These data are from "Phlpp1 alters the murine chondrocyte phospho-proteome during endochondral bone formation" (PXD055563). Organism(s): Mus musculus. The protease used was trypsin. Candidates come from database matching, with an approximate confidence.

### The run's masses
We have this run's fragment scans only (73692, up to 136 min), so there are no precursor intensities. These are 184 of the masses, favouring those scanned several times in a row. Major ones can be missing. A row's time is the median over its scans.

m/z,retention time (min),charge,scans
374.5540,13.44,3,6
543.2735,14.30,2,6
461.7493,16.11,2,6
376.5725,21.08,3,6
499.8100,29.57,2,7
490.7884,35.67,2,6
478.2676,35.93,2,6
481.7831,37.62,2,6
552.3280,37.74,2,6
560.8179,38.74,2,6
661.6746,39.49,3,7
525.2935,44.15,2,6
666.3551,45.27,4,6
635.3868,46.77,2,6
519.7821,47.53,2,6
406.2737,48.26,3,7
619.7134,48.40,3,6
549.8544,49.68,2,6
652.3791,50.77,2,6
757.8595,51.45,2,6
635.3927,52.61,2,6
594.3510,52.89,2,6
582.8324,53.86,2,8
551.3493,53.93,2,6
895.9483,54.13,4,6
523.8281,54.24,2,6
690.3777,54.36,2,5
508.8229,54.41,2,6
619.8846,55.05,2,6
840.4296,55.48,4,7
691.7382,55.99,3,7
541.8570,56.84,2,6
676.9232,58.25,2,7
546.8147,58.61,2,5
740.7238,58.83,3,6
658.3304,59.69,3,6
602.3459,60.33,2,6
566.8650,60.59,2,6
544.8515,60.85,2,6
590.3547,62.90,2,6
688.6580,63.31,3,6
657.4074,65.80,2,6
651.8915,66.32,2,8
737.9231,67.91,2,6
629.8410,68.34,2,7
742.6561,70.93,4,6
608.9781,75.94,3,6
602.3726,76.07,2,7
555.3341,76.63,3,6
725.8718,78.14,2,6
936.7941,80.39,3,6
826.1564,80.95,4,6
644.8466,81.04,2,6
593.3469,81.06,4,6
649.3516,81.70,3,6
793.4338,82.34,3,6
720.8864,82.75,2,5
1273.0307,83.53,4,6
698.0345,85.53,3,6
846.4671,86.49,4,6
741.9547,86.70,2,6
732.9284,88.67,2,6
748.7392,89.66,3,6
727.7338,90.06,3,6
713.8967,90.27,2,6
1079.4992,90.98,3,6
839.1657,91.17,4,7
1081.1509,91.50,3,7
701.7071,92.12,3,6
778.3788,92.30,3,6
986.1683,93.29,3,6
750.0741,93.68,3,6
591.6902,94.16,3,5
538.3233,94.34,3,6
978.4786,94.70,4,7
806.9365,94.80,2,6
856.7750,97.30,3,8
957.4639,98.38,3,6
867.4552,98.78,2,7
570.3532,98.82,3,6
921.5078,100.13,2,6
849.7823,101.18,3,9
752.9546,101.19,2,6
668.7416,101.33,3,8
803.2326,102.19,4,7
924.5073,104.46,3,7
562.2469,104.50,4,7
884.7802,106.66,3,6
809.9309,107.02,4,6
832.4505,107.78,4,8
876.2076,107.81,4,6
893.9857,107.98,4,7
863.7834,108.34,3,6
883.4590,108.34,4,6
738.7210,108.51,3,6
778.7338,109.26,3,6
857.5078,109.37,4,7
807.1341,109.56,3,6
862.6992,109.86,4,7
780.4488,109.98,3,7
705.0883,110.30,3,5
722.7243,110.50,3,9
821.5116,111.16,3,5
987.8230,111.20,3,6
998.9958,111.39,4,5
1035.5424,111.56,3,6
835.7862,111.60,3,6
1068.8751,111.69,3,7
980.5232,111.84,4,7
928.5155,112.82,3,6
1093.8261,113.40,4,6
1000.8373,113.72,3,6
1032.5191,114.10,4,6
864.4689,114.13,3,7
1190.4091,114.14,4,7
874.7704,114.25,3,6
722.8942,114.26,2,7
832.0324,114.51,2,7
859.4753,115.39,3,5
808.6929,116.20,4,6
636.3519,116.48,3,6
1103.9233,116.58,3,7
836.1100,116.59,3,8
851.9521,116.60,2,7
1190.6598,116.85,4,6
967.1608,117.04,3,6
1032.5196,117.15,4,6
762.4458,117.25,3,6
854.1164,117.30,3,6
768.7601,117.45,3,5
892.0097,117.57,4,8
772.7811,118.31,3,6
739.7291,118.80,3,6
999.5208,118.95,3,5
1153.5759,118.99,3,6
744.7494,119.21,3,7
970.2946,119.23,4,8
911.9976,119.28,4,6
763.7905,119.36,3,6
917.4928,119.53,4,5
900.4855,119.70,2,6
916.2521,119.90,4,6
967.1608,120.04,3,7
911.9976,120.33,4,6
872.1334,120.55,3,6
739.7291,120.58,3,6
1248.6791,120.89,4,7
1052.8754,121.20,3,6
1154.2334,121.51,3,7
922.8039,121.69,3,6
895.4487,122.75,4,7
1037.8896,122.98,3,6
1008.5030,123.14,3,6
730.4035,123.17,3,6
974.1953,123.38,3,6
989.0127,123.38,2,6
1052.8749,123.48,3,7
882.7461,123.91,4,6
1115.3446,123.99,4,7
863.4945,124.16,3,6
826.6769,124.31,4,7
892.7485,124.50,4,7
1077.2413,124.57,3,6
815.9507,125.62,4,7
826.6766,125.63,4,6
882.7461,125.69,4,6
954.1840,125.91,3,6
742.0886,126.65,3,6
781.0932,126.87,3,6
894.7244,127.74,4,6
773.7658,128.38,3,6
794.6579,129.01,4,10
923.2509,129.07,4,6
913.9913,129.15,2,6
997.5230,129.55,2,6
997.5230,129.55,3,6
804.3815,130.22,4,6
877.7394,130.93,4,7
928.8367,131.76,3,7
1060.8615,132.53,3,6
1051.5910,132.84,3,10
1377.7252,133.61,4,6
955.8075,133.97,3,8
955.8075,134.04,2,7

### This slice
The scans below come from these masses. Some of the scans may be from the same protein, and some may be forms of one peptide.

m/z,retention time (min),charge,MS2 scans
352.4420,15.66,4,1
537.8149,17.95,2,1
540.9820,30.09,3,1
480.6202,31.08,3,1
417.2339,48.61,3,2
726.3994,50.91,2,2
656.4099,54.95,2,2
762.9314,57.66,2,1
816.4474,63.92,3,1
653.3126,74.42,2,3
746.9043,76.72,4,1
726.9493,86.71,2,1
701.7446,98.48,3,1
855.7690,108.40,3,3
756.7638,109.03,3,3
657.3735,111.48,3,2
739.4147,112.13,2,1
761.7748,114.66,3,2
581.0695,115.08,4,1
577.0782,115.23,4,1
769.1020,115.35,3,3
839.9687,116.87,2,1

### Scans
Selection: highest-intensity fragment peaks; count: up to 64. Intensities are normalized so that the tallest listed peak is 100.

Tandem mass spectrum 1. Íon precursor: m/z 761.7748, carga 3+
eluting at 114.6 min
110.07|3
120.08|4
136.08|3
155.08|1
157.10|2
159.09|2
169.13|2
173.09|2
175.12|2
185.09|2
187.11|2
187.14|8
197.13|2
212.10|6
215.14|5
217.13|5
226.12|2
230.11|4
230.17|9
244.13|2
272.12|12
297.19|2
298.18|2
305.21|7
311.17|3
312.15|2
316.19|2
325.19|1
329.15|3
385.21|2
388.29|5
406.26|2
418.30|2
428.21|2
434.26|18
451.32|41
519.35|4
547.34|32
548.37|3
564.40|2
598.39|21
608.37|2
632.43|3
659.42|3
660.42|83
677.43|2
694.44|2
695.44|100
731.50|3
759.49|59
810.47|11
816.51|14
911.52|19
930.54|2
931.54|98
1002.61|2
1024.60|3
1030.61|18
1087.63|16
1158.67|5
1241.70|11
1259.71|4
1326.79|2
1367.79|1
What it could be:
  [TMTpro]-EILVGDVGATITDPFK[TMTpro]	99%
Peak annotations:
y1	451.32
y2	598.39
y3	695.44
y4	810.47
y5	911.52
y6	1024.60
b1	434.26
b2	547.34
b3	660.42
b4	759.49
b5	816.51
b6	931.54
b7	1030.61
b8	1087.63
b9	1158.67
b10	1259.71
y3-H2O	677.43
b10-H2O	1241.70
a1	406.26
a2	519.35
a3	632.43
a4	731.50
a7	1002.61
internal AT-H2O	155.08
internal VG	157.10
internal AT	173.09
internal TI-CO	187.14
internal TI-H2O	197.13
internal GAT-H2O	212.10
internal TI	215.14
internal GAT	230.11
internal VGD	272.12
internal TIT-H2O	298.18
internal TIT	316.19
internal GDVG	329.15
internal LVGD	385.21
F immonium	120.08
cleaved tag	305.21

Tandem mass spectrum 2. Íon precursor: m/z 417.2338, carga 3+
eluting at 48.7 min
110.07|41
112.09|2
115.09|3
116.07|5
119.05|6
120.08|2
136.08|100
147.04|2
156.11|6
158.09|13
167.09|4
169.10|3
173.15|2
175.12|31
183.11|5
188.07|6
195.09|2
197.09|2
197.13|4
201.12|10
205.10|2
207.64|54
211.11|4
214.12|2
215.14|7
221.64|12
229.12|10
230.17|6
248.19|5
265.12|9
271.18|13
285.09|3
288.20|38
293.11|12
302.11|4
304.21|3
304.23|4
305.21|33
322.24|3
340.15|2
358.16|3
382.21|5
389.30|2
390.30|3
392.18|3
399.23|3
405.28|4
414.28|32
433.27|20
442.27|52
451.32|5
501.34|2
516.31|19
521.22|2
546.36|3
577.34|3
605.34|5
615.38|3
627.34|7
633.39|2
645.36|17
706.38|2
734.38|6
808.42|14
What it could be:
  [TMTpro]-HYEVEIR	98%
Peak annotations:
y1	175.12
y2	288.20
y4	516.31
y5	645.36
y6	808.42
b1	442.27
b1^2	221.64
b2	605.34
b3	734.38
y1-NH3	158.09
y2-NH3	271.18
y3-H2O	399.23
y5-H2O	627.34
a1	414.28
a2	577.34
a3	706.38
internal EV-CO	201.12
internal EV-H2O	211.11
internal EV	229.12
internal YE-CO	265.12
internal YE	293.11
internal EVE-H2O	340.15
internal EVE	358.16
internal YEV	392.18
internal YEVE	521.22
H immonium	110.07
R-NH3 immonium	112.09
Y immonium	136.08
cleaved tag	305.21

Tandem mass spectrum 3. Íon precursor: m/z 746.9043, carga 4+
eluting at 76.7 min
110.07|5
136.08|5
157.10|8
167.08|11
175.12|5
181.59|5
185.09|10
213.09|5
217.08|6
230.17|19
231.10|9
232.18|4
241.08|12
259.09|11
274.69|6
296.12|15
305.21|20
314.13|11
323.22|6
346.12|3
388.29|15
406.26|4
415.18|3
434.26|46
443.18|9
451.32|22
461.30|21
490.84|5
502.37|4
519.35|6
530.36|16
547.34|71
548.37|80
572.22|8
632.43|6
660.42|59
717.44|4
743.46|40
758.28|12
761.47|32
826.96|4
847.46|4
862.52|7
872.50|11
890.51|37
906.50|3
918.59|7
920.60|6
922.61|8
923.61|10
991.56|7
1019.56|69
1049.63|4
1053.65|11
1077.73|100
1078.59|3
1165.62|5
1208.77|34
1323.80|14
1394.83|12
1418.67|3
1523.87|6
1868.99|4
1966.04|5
What it could be:
  [TMTpro]-EIITEEPSEEEADMPK[TMTpro]PK[TMTpro]	99%
Peak annotations:
y1	451.32
y2	548.37
y2^2	274.69
y3^2	490.84
y4	1077.73
y5	1208.77
y6	1323.80
y7	1394.83
y8	1523.87
y9^2	826.96
y11	1868.99
y12	1966.04
b1	434.26
b2	547.34
b3	660.42
b4	761.47
b5	890.51
b6	1019.56
y2-H2O	530.36
b4-H2O	743.46
b5-H2O	872.50
a1	406.26
a2	519.35
a3	632.43
a5	862.52
a6	991.56
internal PS-CO	157.10
internal PS-H2O	167.08
internal PS	185.09
internal TE-H2O	213.09
internal SE	217.08
internal TE	231.10
internal EE-H2O	241.08
internal EE	259.09
internal EPS-H2O	296.12
internal EPS	314.13
internal SEE	346.12
internal EEPS	443.18
internal PSEEE	572.22
cleaved tag	305.21

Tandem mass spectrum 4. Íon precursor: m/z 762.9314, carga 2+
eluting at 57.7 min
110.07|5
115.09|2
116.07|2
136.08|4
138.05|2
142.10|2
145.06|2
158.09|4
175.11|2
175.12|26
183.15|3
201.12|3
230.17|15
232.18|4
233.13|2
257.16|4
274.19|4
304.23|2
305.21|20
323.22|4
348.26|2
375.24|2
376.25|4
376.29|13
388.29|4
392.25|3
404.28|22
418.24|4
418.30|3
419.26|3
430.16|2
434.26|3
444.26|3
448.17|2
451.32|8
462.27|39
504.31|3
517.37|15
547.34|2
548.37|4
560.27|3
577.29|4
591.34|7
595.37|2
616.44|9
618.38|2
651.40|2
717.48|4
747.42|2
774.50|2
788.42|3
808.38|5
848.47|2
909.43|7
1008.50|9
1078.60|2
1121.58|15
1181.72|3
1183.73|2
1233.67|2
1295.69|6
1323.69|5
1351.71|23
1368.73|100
What it could be:
  [TMTpro]-VIVTGSSDSTVR	99%
Peak annotations:
y1	175.12
y2	274.19
y3	375.24
y4	462.27
y5	577.29
y8	808.38
y9	909.43
y10	1008.50
y11	1121.58
b1	404.28
b2	517.37
b3	616.44
b4	717.48
b5	774.50
y1-NH3	158.09
y2-NH3	257.16
y4-H2O	444.26
y5-NH3	560.27
b10-H2O	1233.67
a1	376.29
internal GS	145.06
internal VT	201.12
cleaved tag	305.21

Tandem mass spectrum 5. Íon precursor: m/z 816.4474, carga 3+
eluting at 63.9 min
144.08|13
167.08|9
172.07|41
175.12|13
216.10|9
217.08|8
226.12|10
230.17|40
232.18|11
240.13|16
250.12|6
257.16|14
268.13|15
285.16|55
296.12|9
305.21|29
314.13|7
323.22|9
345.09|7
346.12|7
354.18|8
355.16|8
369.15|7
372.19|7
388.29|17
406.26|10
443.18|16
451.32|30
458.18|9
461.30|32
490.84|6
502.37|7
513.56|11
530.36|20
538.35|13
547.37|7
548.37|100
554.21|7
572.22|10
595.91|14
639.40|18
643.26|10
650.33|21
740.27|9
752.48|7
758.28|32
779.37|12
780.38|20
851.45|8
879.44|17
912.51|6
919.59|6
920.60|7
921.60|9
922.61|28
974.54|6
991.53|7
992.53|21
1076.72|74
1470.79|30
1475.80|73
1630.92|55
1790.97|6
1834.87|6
What it could be:
  NGLSQPSEEEADIPK[TMTpro]PK[TMTpro]	99%
Peak annotations:
y1	451.32
y2	548.37
y3^2	490.84
y5^2	595.91
y12^2	974.54
b2	172.07
b3	285.16
b4	372.19
y2-H2O	530.36
b3-NH3	268.13
b4-H2O	354.18
b4-NH3	355.16
a2	144.08
a3	257.16
internal PSE-H2O	296.12
internal PSE	314.13
internal SEE	346.12
internal PSEE	443.18
internal PSEEE	572.22
internal PSEEEA	643.26
cleaved tag	305.21

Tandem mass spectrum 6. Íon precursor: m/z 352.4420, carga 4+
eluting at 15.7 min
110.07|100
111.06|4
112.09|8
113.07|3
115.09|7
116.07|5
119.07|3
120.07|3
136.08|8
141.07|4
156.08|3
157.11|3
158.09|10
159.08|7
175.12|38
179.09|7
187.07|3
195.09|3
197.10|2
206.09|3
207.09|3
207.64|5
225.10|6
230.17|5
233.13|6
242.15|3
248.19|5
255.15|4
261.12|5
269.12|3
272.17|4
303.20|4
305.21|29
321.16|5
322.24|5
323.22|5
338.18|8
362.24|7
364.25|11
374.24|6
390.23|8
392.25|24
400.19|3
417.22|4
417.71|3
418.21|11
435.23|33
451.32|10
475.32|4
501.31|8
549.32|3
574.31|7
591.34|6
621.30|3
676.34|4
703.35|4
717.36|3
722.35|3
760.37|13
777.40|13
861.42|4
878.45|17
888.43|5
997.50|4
What it could be:
  [TMTpro]-SHTGERPYR	99%
Peak annotations:
y1	175.12
y2	338.18
y3	435.23
y4	591.34
y6	777.40
y7	878.45
b1	392.25
y1-H2O	157.11
y1-NH3	158.09
y2-NH3	321.16
y3-H2O	417.22
y3-NH3	418.21
y4-NH3	574.31
y5-NH3	703.35
y6-NH3	760.37
y7-NH3	861.42
y8-H2O	997.50
a1	364.25
a2	501.31
internal TG-H2O	141.07
internal TG	159.08
internal GE	187.07
internal PY-CO	233.13
internal PY	261.12
H immonium	110.07
R-NH3 immonium	112.09
Y immonium	136.08
cleaved tag	305.21

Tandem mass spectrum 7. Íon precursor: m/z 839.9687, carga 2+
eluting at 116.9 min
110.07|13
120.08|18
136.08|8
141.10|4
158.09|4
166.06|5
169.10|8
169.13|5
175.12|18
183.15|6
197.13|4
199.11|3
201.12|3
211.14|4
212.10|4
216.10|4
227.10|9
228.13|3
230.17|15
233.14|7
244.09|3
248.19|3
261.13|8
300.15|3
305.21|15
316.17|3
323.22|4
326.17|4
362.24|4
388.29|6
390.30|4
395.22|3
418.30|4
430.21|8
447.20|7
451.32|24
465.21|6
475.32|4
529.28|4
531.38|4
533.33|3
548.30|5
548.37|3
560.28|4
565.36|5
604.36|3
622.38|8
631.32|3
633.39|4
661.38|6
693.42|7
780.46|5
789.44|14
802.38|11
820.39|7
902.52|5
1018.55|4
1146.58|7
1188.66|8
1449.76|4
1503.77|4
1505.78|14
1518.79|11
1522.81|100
What it could be:
  [TMTpro]-GEGLQLMNLMLR	90%
Peak annotations:
y1	175.12
y8	1018.55
y10	1188.66
b1	362.24
b3	548.30
b4	661.38
b5	789.44
b6	902.52
y1-NH3	158.09
a4	633.39
cleaved tag	305.21

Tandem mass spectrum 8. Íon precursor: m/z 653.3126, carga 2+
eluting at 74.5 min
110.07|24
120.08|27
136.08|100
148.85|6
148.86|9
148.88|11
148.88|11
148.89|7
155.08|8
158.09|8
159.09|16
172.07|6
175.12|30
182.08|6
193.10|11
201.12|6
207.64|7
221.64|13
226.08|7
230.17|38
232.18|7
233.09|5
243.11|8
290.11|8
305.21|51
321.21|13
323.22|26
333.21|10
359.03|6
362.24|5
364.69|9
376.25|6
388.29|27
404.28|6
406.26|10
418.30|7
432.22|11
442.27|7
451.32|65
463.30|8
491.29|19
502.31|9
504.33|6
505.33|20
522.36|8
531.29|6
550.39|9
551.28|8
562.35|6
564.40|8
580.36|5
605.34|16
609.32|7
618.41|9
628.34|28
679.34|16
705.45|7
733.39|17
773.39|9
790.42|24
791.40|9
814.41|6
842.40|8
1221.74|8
What it could be: no reliable match

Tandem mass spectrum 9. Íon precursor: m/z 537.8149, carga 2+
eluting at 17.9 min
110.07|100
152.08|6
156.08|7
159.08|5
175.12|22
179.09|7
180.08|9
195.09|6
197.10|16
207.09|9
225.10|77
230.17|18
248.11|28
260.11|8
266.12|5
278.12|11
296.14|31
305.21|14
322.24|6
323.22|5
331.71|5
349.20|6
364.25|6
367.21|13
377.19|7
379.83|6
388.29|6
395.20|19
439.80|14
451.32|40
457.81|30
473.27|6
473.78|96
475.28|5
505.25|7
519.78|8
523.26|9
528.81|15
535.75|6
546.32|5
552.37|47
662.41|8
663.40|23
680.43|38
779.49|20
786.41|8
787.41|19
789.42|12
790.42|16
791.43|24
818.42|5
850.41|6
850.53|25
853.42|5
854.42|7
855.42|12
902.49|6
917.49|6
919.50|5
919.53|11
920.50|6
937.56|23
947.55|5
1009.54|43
What it could be:
  HSAVQTK[TMTpro]	99%
Peak annotations:
y1	451.32
y2	552.37
y3	680.43
y4	779.49
y5	850.53
y6	937.56
b2	225.10
b3	296.14
b4	395.20
b5	523.26
y3-H2O	662.41
y3-NH3	663.40
b2-H2O	207.09
b3-H2O	278.12
b4-H2O	377.19
b5-H2O	505.25
a2	197.10
a4	367.21
precursor-H2O^2	528.81
internal SA	159.08
H immonium	110.07
cleaved tag	305.21

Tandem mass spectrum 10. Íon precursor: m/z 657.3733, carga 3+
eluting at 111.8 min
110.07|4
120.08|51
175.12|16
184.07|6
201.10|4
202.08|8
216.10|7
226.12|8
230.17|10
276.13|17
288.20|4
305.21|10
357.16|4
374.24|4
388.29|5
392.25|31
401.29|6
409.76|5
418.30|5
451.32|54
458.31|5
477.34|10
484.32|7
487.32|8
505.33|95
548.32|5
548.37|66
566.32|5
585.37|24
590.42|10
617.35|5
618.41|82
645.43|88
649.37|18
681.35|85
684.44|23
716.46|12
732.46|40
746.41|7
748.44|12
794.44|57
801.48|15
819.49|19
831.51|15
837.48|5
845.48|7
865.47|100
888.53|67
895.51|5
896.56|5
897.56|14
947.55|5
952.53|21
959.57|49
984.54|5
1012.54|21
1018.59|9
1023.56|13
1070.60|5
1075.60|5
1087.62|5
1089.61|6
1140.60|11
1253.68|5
What it could be:
  [TMTpro]-SLINSQAGFVTM[Oxidation]ILR	99%
Peak annotations:
y1	175.12
y2	288.20
y3	401.29
y4	548.32
y5	649.37
y6	748.44
y7	895.51
y8	952.53
y9	1023.56
b1	392.25
b2	505.33
b3	618.41
b4	732.46
b5	819.49
b6	947.55
b7	1018.59
b8	1075.60
y4-CH4SO	484.32
y5-CH4SO	585.37
y6-CH4SO	684.44
y7-CH4SO	831.51
y8-CH4SO	888.53
y9-CH4SO	959.57
y10-CH4SO	1087.62
b2-H2O	487.32
b5-H2O	801.48
a2	477.34
a3	590.42
internal AGF	276.13
F immonium	120.08
cleaved tag	305.21
Probable second peptide in the scan: [TMTpro]-GGFDLAFQLAPPK[TMTpro] (3+), giving y1 451.32, y2 548.37, b3 566.32, y3 645.43, b4 681.35, y4 716.46, b5 794.44, b6 865.47, b7 1012.54, b8 1140.60, b9 1253.68

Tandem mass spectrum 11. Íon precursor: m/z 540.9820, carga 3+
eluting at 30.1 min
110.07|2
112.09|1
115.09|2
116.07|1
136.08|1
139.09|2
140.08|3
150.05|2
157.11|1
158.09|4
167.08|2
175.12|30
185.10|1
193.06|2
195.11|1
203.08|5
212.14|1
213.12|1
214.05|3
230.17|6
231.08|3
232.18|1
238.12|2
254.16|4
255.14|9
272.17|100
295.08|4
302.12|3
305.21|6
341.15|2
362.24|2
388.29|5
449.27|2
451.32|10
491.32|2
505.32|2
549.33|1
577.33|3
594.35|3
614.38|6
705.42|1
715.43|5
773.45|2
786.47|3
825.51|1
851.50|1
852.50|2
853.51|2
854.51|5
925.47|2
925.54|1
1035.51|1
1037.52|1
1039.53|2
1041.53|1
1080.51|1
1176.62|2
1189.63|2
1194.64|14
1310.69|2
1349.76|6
What it could be:
  [TMTpro]-GSQK[TMTpro]PQDPR	99%
Peak annotations:
y1	175.12
y2	272.17
b1	362.24
b2	449.27
b3	577.33
b4^2	505.32
b7	1349.76
y1-H2O	157.11
y1-NH3	158.09
y2-H2O	254.16
y2-NH3	255.14
a3	549.33
internal PQD	341.15
internal K[TMTpro]PQD	773.45
R-NH3 immonium	112.09
cleaved tag	305.21

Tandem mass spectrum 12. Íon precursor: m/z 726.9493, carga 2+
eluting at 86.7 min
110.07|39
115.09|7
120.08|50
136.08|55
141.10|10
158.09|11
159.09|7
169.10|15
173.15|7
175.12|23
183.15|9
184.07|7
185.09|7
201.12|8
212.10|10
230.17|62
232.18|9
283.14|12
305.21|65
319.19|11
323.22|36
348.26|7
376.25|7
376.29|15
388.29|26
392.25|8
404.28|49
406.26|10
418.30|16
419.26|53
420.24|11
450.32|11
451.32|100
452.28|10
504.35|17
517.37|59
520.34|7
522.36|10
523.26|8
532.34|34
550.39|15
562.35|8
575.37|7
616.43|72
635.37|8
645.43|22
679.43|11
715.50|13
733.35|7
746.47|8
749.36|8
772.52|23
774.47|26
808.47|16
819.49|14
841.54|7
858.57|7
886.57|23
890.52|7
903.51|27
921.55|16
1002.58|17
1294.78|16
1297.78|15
What it could be:
  [TMTpro]-NILEEVK[TMTpro]	98%
Peak annotations:
y1	451.32
y2	550.39
y3	679.43
y4	808.47
y5	921.55
b1	419.26
b2	532.34
b3	645.43
b4	774.47
b5	903.51
b6	1002.58
a2	504.35
a4	746.47
cleaved tag	305.21

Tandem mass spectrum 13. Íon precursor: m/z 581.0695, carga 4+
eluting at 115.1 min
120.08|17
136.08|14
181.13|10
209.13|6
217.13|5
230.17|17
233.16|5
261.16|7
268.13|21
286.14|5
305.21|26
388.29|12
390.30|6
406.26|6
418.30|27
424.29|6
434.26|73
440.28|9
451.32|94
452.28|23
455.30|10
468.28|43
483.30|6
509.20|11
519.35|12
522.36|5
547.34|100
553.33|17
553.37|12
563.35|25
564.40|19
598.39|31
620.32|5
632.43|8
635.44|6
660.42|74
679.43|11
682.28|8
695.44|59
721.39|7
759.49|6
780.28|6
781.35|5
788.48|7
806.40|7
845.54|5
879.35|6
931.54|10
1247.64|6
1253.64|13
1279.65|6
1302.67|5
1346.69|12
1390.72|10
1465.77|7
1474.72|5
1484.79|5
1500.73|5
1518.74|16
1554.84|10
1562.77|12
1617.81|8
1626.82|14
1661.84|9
What it could be: unassigned

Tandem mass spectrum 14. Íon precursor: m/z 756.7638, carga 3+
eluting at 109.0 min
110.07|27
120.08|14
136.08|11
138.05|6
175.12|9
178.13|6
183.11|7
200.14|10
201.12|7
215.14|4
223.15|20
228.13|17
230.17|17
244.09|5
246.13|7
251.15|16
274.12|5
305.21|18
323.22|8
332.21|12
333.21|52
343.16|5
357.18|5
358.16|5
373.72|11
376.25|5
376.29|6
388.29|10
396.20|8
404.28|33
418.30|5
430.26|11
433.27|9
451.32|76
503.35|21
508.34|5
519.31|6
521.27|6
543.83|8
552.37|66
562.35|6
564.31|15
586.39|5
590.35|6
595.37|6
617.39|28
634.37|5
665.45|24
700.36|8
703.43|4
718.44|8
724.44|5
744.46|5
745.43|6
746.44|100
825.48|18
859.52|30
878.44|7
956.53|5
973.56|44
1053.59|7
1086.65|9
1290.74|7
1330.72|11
What it could be:
  [TMTpro]-VVNEINIEDLC[Carbamidomethyl]LTK[TMTpro]	99%
Peak annotations:
y1	451.32
y2	552.37
y3	665.45
y4	825.48
y6	1053.59
b1	404.28
b2	503.35
b3	617.39
b4	746.44
b5	859.52
b6	973.56
b7	1086.65
b9	1330.72
b6-NH3	956.53
a1	376.29
a4	718.44
internal IN-CO	200.14
internal LT	215.14
internal IN	228.13
internal NE	244.09
internal LC[Carbamidomethyl]-CO	246.13
internal LC[Carbamidomethyl]	274.12
internal VNE	343.16
internal NEI	357.18
internal IED	358.16
cleaved tag	305.21

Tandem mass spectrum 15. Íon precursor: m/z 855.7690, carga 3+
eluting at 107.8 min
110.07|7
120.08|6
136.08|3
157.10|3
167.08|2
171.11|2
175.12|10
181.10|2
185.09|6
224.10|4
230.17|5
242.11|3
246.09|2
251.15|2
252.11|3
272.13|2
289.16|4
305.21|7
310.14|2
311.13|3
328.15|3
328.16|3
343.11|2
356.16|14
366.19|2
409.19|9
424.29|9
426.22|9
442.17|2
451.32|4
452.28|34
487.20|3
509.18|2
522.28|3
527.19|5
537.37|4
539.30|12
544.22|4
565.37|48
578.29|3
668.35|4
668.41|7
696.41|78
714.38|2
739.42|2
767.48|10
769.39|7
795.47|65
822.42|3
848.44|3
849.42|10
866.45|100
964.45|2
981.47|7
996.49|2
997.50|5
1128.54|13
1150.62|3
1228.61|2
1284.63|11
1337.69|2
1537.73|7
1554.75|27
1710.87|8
What it could be:
  [TMTpro]-FIMVPSGNMGVFDPTEIHNR	99%
Peak annotations:
y1	175.12
y2	289.16
y3	426.22
y4	539.30
y5	668.35
y6	769.39
y7	866.45
y8	981.47
y9	1128.54
y11	1284.63
b1	452.28
b2	565.37
b3	696.41
b4	795.47
b8	1150.62
y2-NH3	272.13
y3-NH3	409.19
y4-NH3	522.28
y7-H2O	848.44
y7-NH3	849.42
y8-NH3	964.45
a1	424.29
a2	537.37
a3	668.41
a4	767.48
internal GV	157.10
internal PS-H2O	167.08
internal PS	185.09
internal PSG-H2O	224.10
internal PSG	242.11
internal NM	246.09
internal IH	251.15
internal HN	252.11
internal PTE-H2O	310.14
internal PTE	328.15
internal PSGN	356.16
internal PSGNM	487.20
internal PSGNMG	544.22
internal PTEIH	578.29
H immonium	110.07
F immonium	120.08
cleaved tag	305.21

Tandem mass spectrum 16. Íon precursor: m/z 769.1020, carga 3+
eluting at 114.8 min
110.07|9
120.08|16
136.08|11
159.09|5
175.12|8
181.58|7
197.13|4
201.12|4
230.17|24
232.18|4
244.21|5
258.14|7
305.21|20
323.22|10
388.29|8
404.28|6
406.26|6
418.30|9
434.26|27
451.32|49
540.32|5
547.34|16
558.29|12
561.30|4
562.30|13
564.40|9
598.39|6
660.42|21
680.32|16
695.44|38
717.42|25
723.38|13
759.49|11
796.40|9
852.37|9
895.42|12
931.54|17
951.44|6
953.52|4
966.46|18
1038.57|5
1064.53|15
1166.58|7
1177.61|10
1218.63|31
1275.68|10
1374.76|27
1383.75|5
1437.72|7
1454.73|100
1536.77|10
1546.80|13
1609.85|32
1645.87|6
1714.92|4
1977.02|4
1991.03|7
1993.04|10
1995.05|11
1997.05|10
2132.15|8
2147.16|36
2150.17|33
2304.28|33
Compared with scan 1, this peptide measures about 21.98 Da heavier. The peaks in common include scan 1's b1, b2, b3, b4, b6, y1, y2 and y3.
What it could be:
  [TMTpro]-EILVGDVGATITDPFK[TMTpro] and a sodium ion in place of a proton (+21.982 Da), position not fixed by the fragments	90%
Peak annotations:
y1	451.32
y2	598.39
y3	695.44
y9	1275.68
y10	1374.76
y12	1546.80
y13	1645.87
b1	434.26
b2	547.34
b3	660.42
b4	759.49
b6	931.54
a1	406.26
F immonium	120.08
cleaved tag	305.21

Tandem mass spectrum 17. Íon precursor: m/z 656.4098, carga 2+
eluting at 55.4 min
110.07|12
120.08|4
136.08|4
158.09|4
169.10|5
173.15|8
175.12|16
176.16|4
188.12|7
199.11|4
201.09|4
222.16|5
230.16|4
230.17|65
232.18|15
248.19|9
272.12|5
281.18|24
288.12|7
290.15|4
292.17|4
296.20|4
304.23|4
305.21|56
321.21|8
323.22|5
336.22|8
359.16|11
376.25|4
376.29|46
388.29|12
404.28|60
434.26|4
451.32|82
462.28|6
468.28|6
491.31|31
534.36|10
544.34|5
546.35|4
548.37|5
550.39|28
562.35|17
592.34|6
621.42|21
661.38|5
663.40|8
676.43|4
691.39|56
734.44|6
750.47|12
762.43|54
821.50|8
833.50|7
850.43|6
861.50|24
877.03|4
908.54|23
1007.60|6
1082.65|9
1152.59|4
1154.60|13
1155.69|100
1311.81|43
What it could be:
  [TMTpro]-VSAEAVK[TMTpro]	99%
Peak annotations:
y1	451.32
y2	550.39
y3	621.42
y4	750.47
y5	821.50
y6	908.54
b1	404.28
b2	491.31
b3	562.35
b4	691.39
b5	762.43
b6	861.50
b3-H2O	544.34
a1	376.29
a3	534.36
a4	663.40
a5	734.44
a6	833.50
precursor	1311.81
internal AE	201.09
internal AEA	272.12
internal SAE	288.12
internal SAEA	359.16
cleaved tag	305.21

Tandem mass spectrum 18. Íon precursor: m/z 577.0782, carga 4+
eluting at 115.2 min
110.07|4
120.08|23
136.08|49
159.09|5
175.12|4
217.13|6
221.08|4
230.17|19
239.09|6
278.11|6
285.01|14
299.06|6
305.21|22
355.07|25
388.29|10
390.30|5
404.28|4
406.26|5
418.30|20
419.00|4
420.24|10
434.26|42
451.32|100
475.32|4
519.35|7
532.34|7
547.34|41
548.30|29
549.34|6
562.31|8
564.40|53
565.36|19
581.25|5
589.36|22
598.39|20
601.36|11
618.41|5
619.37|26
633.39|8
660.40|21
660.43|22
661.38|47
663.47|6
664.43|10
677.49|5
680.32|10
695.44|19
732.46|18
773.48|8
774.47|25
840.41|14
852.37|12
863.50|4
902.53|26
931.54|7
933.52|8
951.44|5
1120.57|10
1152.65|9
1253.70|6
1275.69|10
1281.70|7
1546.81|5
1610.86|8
The same neutral mass as scan 16, in a different charge state and at about the same time. Recurring here: that scan's b2, b3, b6, y1, y2, y3, y9 and y12.
What it could be:
  [TMTpro]-EILVGDVGATITDPFK[TMTpro] with a sodium ion in place of a proton (+21.982 Da) (unlocalised)	90%
Peak annotations:
y1	451.32
y2	598.39
y3	695.44
y9	1275.69
y12	1546.81
b1	434.26
b2	547.34
b3	660.43
b6	931.54
b13	1610.86
a1	406.26
a2	519.35
F immonium	120.08
cleaved tag	305.21

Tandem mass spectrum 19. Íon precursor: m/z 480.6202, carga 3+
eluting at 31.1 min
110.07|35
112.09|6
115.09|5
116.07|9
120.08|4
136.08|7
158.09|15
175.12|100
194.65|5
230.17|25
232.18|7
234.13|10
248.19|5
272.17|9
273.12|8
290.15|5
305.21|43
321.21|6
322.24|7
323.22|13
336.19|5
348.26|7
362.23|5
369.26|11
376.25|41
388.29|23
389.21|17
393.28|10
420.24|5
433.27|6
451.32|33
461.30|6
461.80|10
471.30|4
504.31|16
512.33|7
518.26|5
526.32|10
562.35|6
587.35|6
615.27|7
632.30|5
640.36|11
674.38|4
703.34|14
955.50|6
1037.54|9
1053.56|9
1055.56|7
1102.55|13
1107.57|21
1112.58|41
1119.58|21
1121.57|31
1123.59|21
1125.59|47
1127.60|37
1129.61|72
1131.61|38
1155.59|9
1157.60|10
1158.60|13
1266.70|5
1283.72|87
What it could be:
  [TMTpro]-K[TMTpro]ANEVDR	99%
Peak annotations:
y1	175.12
y2	290.15
y3	389.21
y4	518.26
y5	632.30
y6	703.34
b1^2	369.26
b3^2	461.80
b4^2	526.32
y1-NH3	158.09
y2-NH3	273.12
y5-NH3	615.27
R-NH3 immonium	112.09
cleaved tag	305.21

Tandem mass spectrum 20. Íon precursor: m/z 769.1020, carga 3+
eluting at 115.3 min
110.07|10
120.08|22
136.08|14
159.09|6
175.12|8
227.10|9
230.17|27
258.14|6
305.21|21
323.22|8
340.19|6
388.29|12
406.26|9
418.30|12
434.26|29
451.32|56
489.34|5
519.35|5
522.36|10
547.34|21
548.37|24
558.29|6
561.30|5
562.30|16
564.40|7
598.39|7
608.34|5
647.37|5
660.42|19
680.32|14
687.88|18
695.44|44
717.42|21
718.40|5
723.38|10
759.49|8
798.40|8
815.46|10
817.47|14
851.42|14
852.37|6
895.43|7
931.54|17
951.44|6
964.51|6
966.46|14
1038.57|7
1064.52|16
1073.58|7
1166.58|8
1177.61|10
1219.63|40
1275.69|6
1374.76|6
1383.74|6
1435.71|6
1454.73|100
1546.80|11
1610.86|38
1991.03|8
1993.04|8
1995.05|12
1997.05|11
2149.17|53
Same precursor as scan 16. The peaks in common include that scan's b4, b6, y1, y2, y3, y9, y10 and y12.
What it could be:
  [TMTpro]-EILVGDVGATITDPFK[TMTpro] with a sodium ion in place of a proton (+21.982 Da) (unlocalised)	90%
Peak annotations:
y1	451.32
y2	598.39
y3	695.44
y9	1275.69
y10	1374.76
y10^2	687.88
y12	1546.80
b1	434.26
b2	547.34
b3	660.42
b4	759.49
b6	931.54
b13	1610.86
a1	406.26
a2	519.35
F immonium	120.08
cleaved tag	305.21

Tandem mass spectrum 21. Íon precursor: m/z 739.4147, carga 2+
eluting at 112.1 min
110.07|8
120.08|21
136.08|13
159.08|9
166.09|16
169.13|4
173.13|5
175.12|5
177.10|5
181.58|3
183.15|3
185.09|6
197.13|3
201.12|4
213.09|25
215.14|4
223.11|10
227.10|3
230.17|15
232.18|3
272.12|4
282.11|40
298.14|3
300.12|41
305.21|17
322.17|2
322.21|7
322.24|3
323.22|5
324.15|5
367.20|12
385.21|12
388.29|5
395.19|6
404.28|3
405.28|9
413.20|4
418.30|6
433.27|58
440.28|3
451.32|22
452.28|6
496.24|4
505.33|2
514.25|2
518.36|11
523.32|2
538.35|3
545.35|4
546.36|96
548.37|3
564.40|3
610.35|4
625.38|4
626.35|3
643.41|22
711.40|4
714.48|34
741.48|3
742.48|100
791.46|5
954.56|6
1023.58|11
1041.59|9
What it could be:
  [TMTpro]-QLPVPDSITGF	99%
Peak annotations:
y1	166.09
y2	223.11
y3	324.15
b1	433.27
b2	546.36
b3	643.41
b4	742.48
b6	954.56
b7	1041.59
b7-H2O	1023.58
a1	405.28
a2	518.36
a4	714.48
internal TG	159.08
internal PV-CO	169.13
internal SI-CO	173.13
internal PD-CO	185.09
internal PV	197.13
internal SI	201.12
internal PD	213.09
internal IT	215.14
internal PDS-H2O	282.11
internal PDS	300.12
internal PDSI	413.20
internal PVPDS	496.24
internal PDSIT	514.25
F immonium	120.08
cleaved tag	305.21

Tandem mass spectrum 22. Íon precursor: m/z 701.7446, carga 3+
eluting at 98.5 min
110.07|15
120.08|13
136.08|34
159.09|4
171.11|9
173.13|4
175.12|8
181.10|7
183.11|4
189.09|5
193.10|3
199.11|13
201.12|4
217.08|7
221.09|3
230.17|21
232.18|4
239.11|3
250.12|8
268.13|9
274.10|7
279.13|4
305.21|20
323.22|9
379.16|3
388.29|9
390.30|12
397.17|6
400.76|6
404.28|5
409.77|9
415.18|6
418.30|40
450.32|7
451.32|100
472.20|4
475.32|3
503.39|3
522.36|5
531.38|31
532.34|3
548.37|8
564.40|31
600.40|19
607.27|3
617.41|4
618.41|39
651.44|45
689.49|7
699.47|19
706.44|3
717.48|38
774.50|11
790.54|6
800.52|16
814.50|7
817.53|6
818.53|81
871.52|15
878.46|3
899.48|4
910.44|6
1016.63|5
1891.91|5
What it could be:
  [TMTpro]-LLSVTPTSEGYSIK[TMTpro]	99%
Peak annotations:
y1	451.32
y2	564.40
y3	651.44
y4	814.50
y5	871.52
b1	418.30
b2	531.38
b3	618.41
b4	717.48
b5	818.53
b7	1016.63
b3-H2O	600.40
b4-H2O	699.47
b5-H2O	800.52
a1	390.30
a2	503.39
a4	689.49
a5	790.54
internal TP-CO	171.11
internal LS-CO	173.13
internal TP-H2O	181.10
internal LS-H2O	183.11
internal TS	189.09
internal GY-CO	193.10
internal TP	199.11
internal LS	201.12
internal SE	217.08
internal GY	221.09
internal SEG	274.10
internal PTSE	415.18
internal PTSEG	472.20
Y immonium	136.08
cleaved tag	305.21

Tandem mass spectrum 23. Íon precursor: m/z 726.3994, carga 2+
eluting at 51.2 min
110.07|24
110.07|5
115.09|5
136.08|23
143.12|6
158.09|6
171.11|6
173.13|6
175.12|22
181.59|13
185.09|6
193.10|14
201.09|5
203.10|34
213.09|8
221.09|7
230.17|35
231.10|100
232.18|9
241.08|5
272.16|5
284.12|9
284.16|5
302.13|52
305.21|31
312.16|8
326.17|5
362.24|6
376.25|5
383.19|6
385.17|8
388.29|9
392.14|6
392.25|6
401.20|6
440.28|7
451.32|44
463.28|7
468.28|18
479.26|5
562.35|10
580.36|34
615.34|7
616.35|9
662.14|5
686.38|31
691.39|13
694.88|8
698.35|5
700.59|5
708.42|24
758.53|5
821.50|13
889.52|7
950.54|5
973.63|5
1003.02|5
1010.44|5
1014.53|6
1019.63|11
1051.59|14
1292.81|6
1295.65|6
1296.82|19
What it could be:
  TEAVTEIQEK[TMTpro]	99%
Peak annotations:
y1	451.32
y2	580.36
y3	708.42
y4	821.50
y5	950.54
y6	1051.59
b2	231.10
b3	302.13
b4	401.20
y2-H2O	562.35
y3-NH3	691.39
b2-H2O	213.09
b3-H2O	284.12
b4-H2O	383.19
a2	203.10
internal AV-CO	143.12
internal AV	171.11
internal EA	201.09
internal AVT	272.16
cleaved tag	305.21

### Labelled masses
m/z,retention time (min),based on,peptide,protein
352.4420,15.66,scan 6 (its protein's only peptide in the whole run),[TMTpro]-SHTGERPYR,Znf768 (or a close relative) (rests on one peptide)
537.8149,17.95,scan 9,HSAVQTK[TMTpro],Ptpn12
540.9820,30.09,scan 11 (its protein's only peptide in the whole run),[TMTpro]-GSQK[TMTpro]PQDPR,Rnf5 (rests on one peptide)
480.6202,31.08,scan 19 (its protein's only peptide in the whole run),[TMTpro]-K[TMTpro]ANEVDR,Prps1 (or a close relative) (rests on one peptide)
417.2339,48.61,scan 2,[TMTpro]-HYEVEIR,Tecr
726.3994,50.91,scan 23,TEAVTEIQEK[TMTpro],Ddx21
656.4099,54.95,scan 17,[TMTpro]-VSAEAVK[TMTpro],Ppm1a
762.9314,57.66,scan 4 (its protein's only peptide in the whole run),[TMTpro]-VIVTGSSDSTVR,Fbxw11 (rests on one peptide)
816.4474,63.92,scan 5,NGLSQPSEEEADIPK[TMTpro]PK[TMTpro],Ddx21
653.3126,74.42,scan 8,unlabelled,-
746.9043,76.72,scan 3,[TMTpro]-EIITEEPSEEEADMPK[TMTpro]PK[TMTpro],Ddx21
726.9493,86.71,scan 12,[TMTpro]-NILEEVK[TMTpro],Rps6kb1
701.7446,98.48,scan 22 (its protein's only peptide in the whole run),[TMTpro]-LLSVTPTSEGYSIK[TMTpro],Adissp (rests on one peptide)
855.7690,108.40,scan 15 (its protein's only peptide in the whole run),[TMTpro]-FIMVPSGNMGVFDPTEIHNR,Cnih4 (rests on one peptide)
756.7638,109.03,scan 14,[TMTpro]-VVNEINIEDLC[Carbamidomethyl]LTK[TMTpro],Cisd2
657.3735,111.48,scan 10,[TMTpro]-SLINSQAGFVTM[Oxidation]ILR,Ddx21
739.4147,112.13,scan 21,[TMTpro]-QLPVPDSITGF,Cisd2
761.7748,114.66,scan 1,[TMTpro]-EILVGDVGATITDPFK[TMTpro],Dstn
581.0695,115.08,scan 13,unlabelled,-
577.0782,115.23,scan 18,"[TMTpro]-EILVGDVGATITDPFK[TMTpro] and a sodium ion in place of a proton (+21.982 Da), position not fixed by the fragments",Dstn
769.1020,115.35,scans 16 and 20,[TMTpro]-EILVGDVGATITDPFK[TMTpro] with a sodium ion in place of a proton (+21.982 Da); the site is not settled,Dstn
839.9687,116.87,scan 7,[TMTpro]-GEGLQLMNLMLR,Ctnnbl1

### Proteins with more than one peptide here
- Scans 3, 5, 10 and 23: 4 peptides of Nucleolar RNA helicase 2 (Ddx21, Q9JIK5). These scans cover residues 111-128, 149-165, 700-714 and 759-768 of its 851 residues.
- Scans 14 and 21: 2 peptides of CDGSH iron-sulfur domain-containing protein 2 (Cisd2, Q9CQB5). These scans cover residues 20-30 and 82-95 of its 135 residues.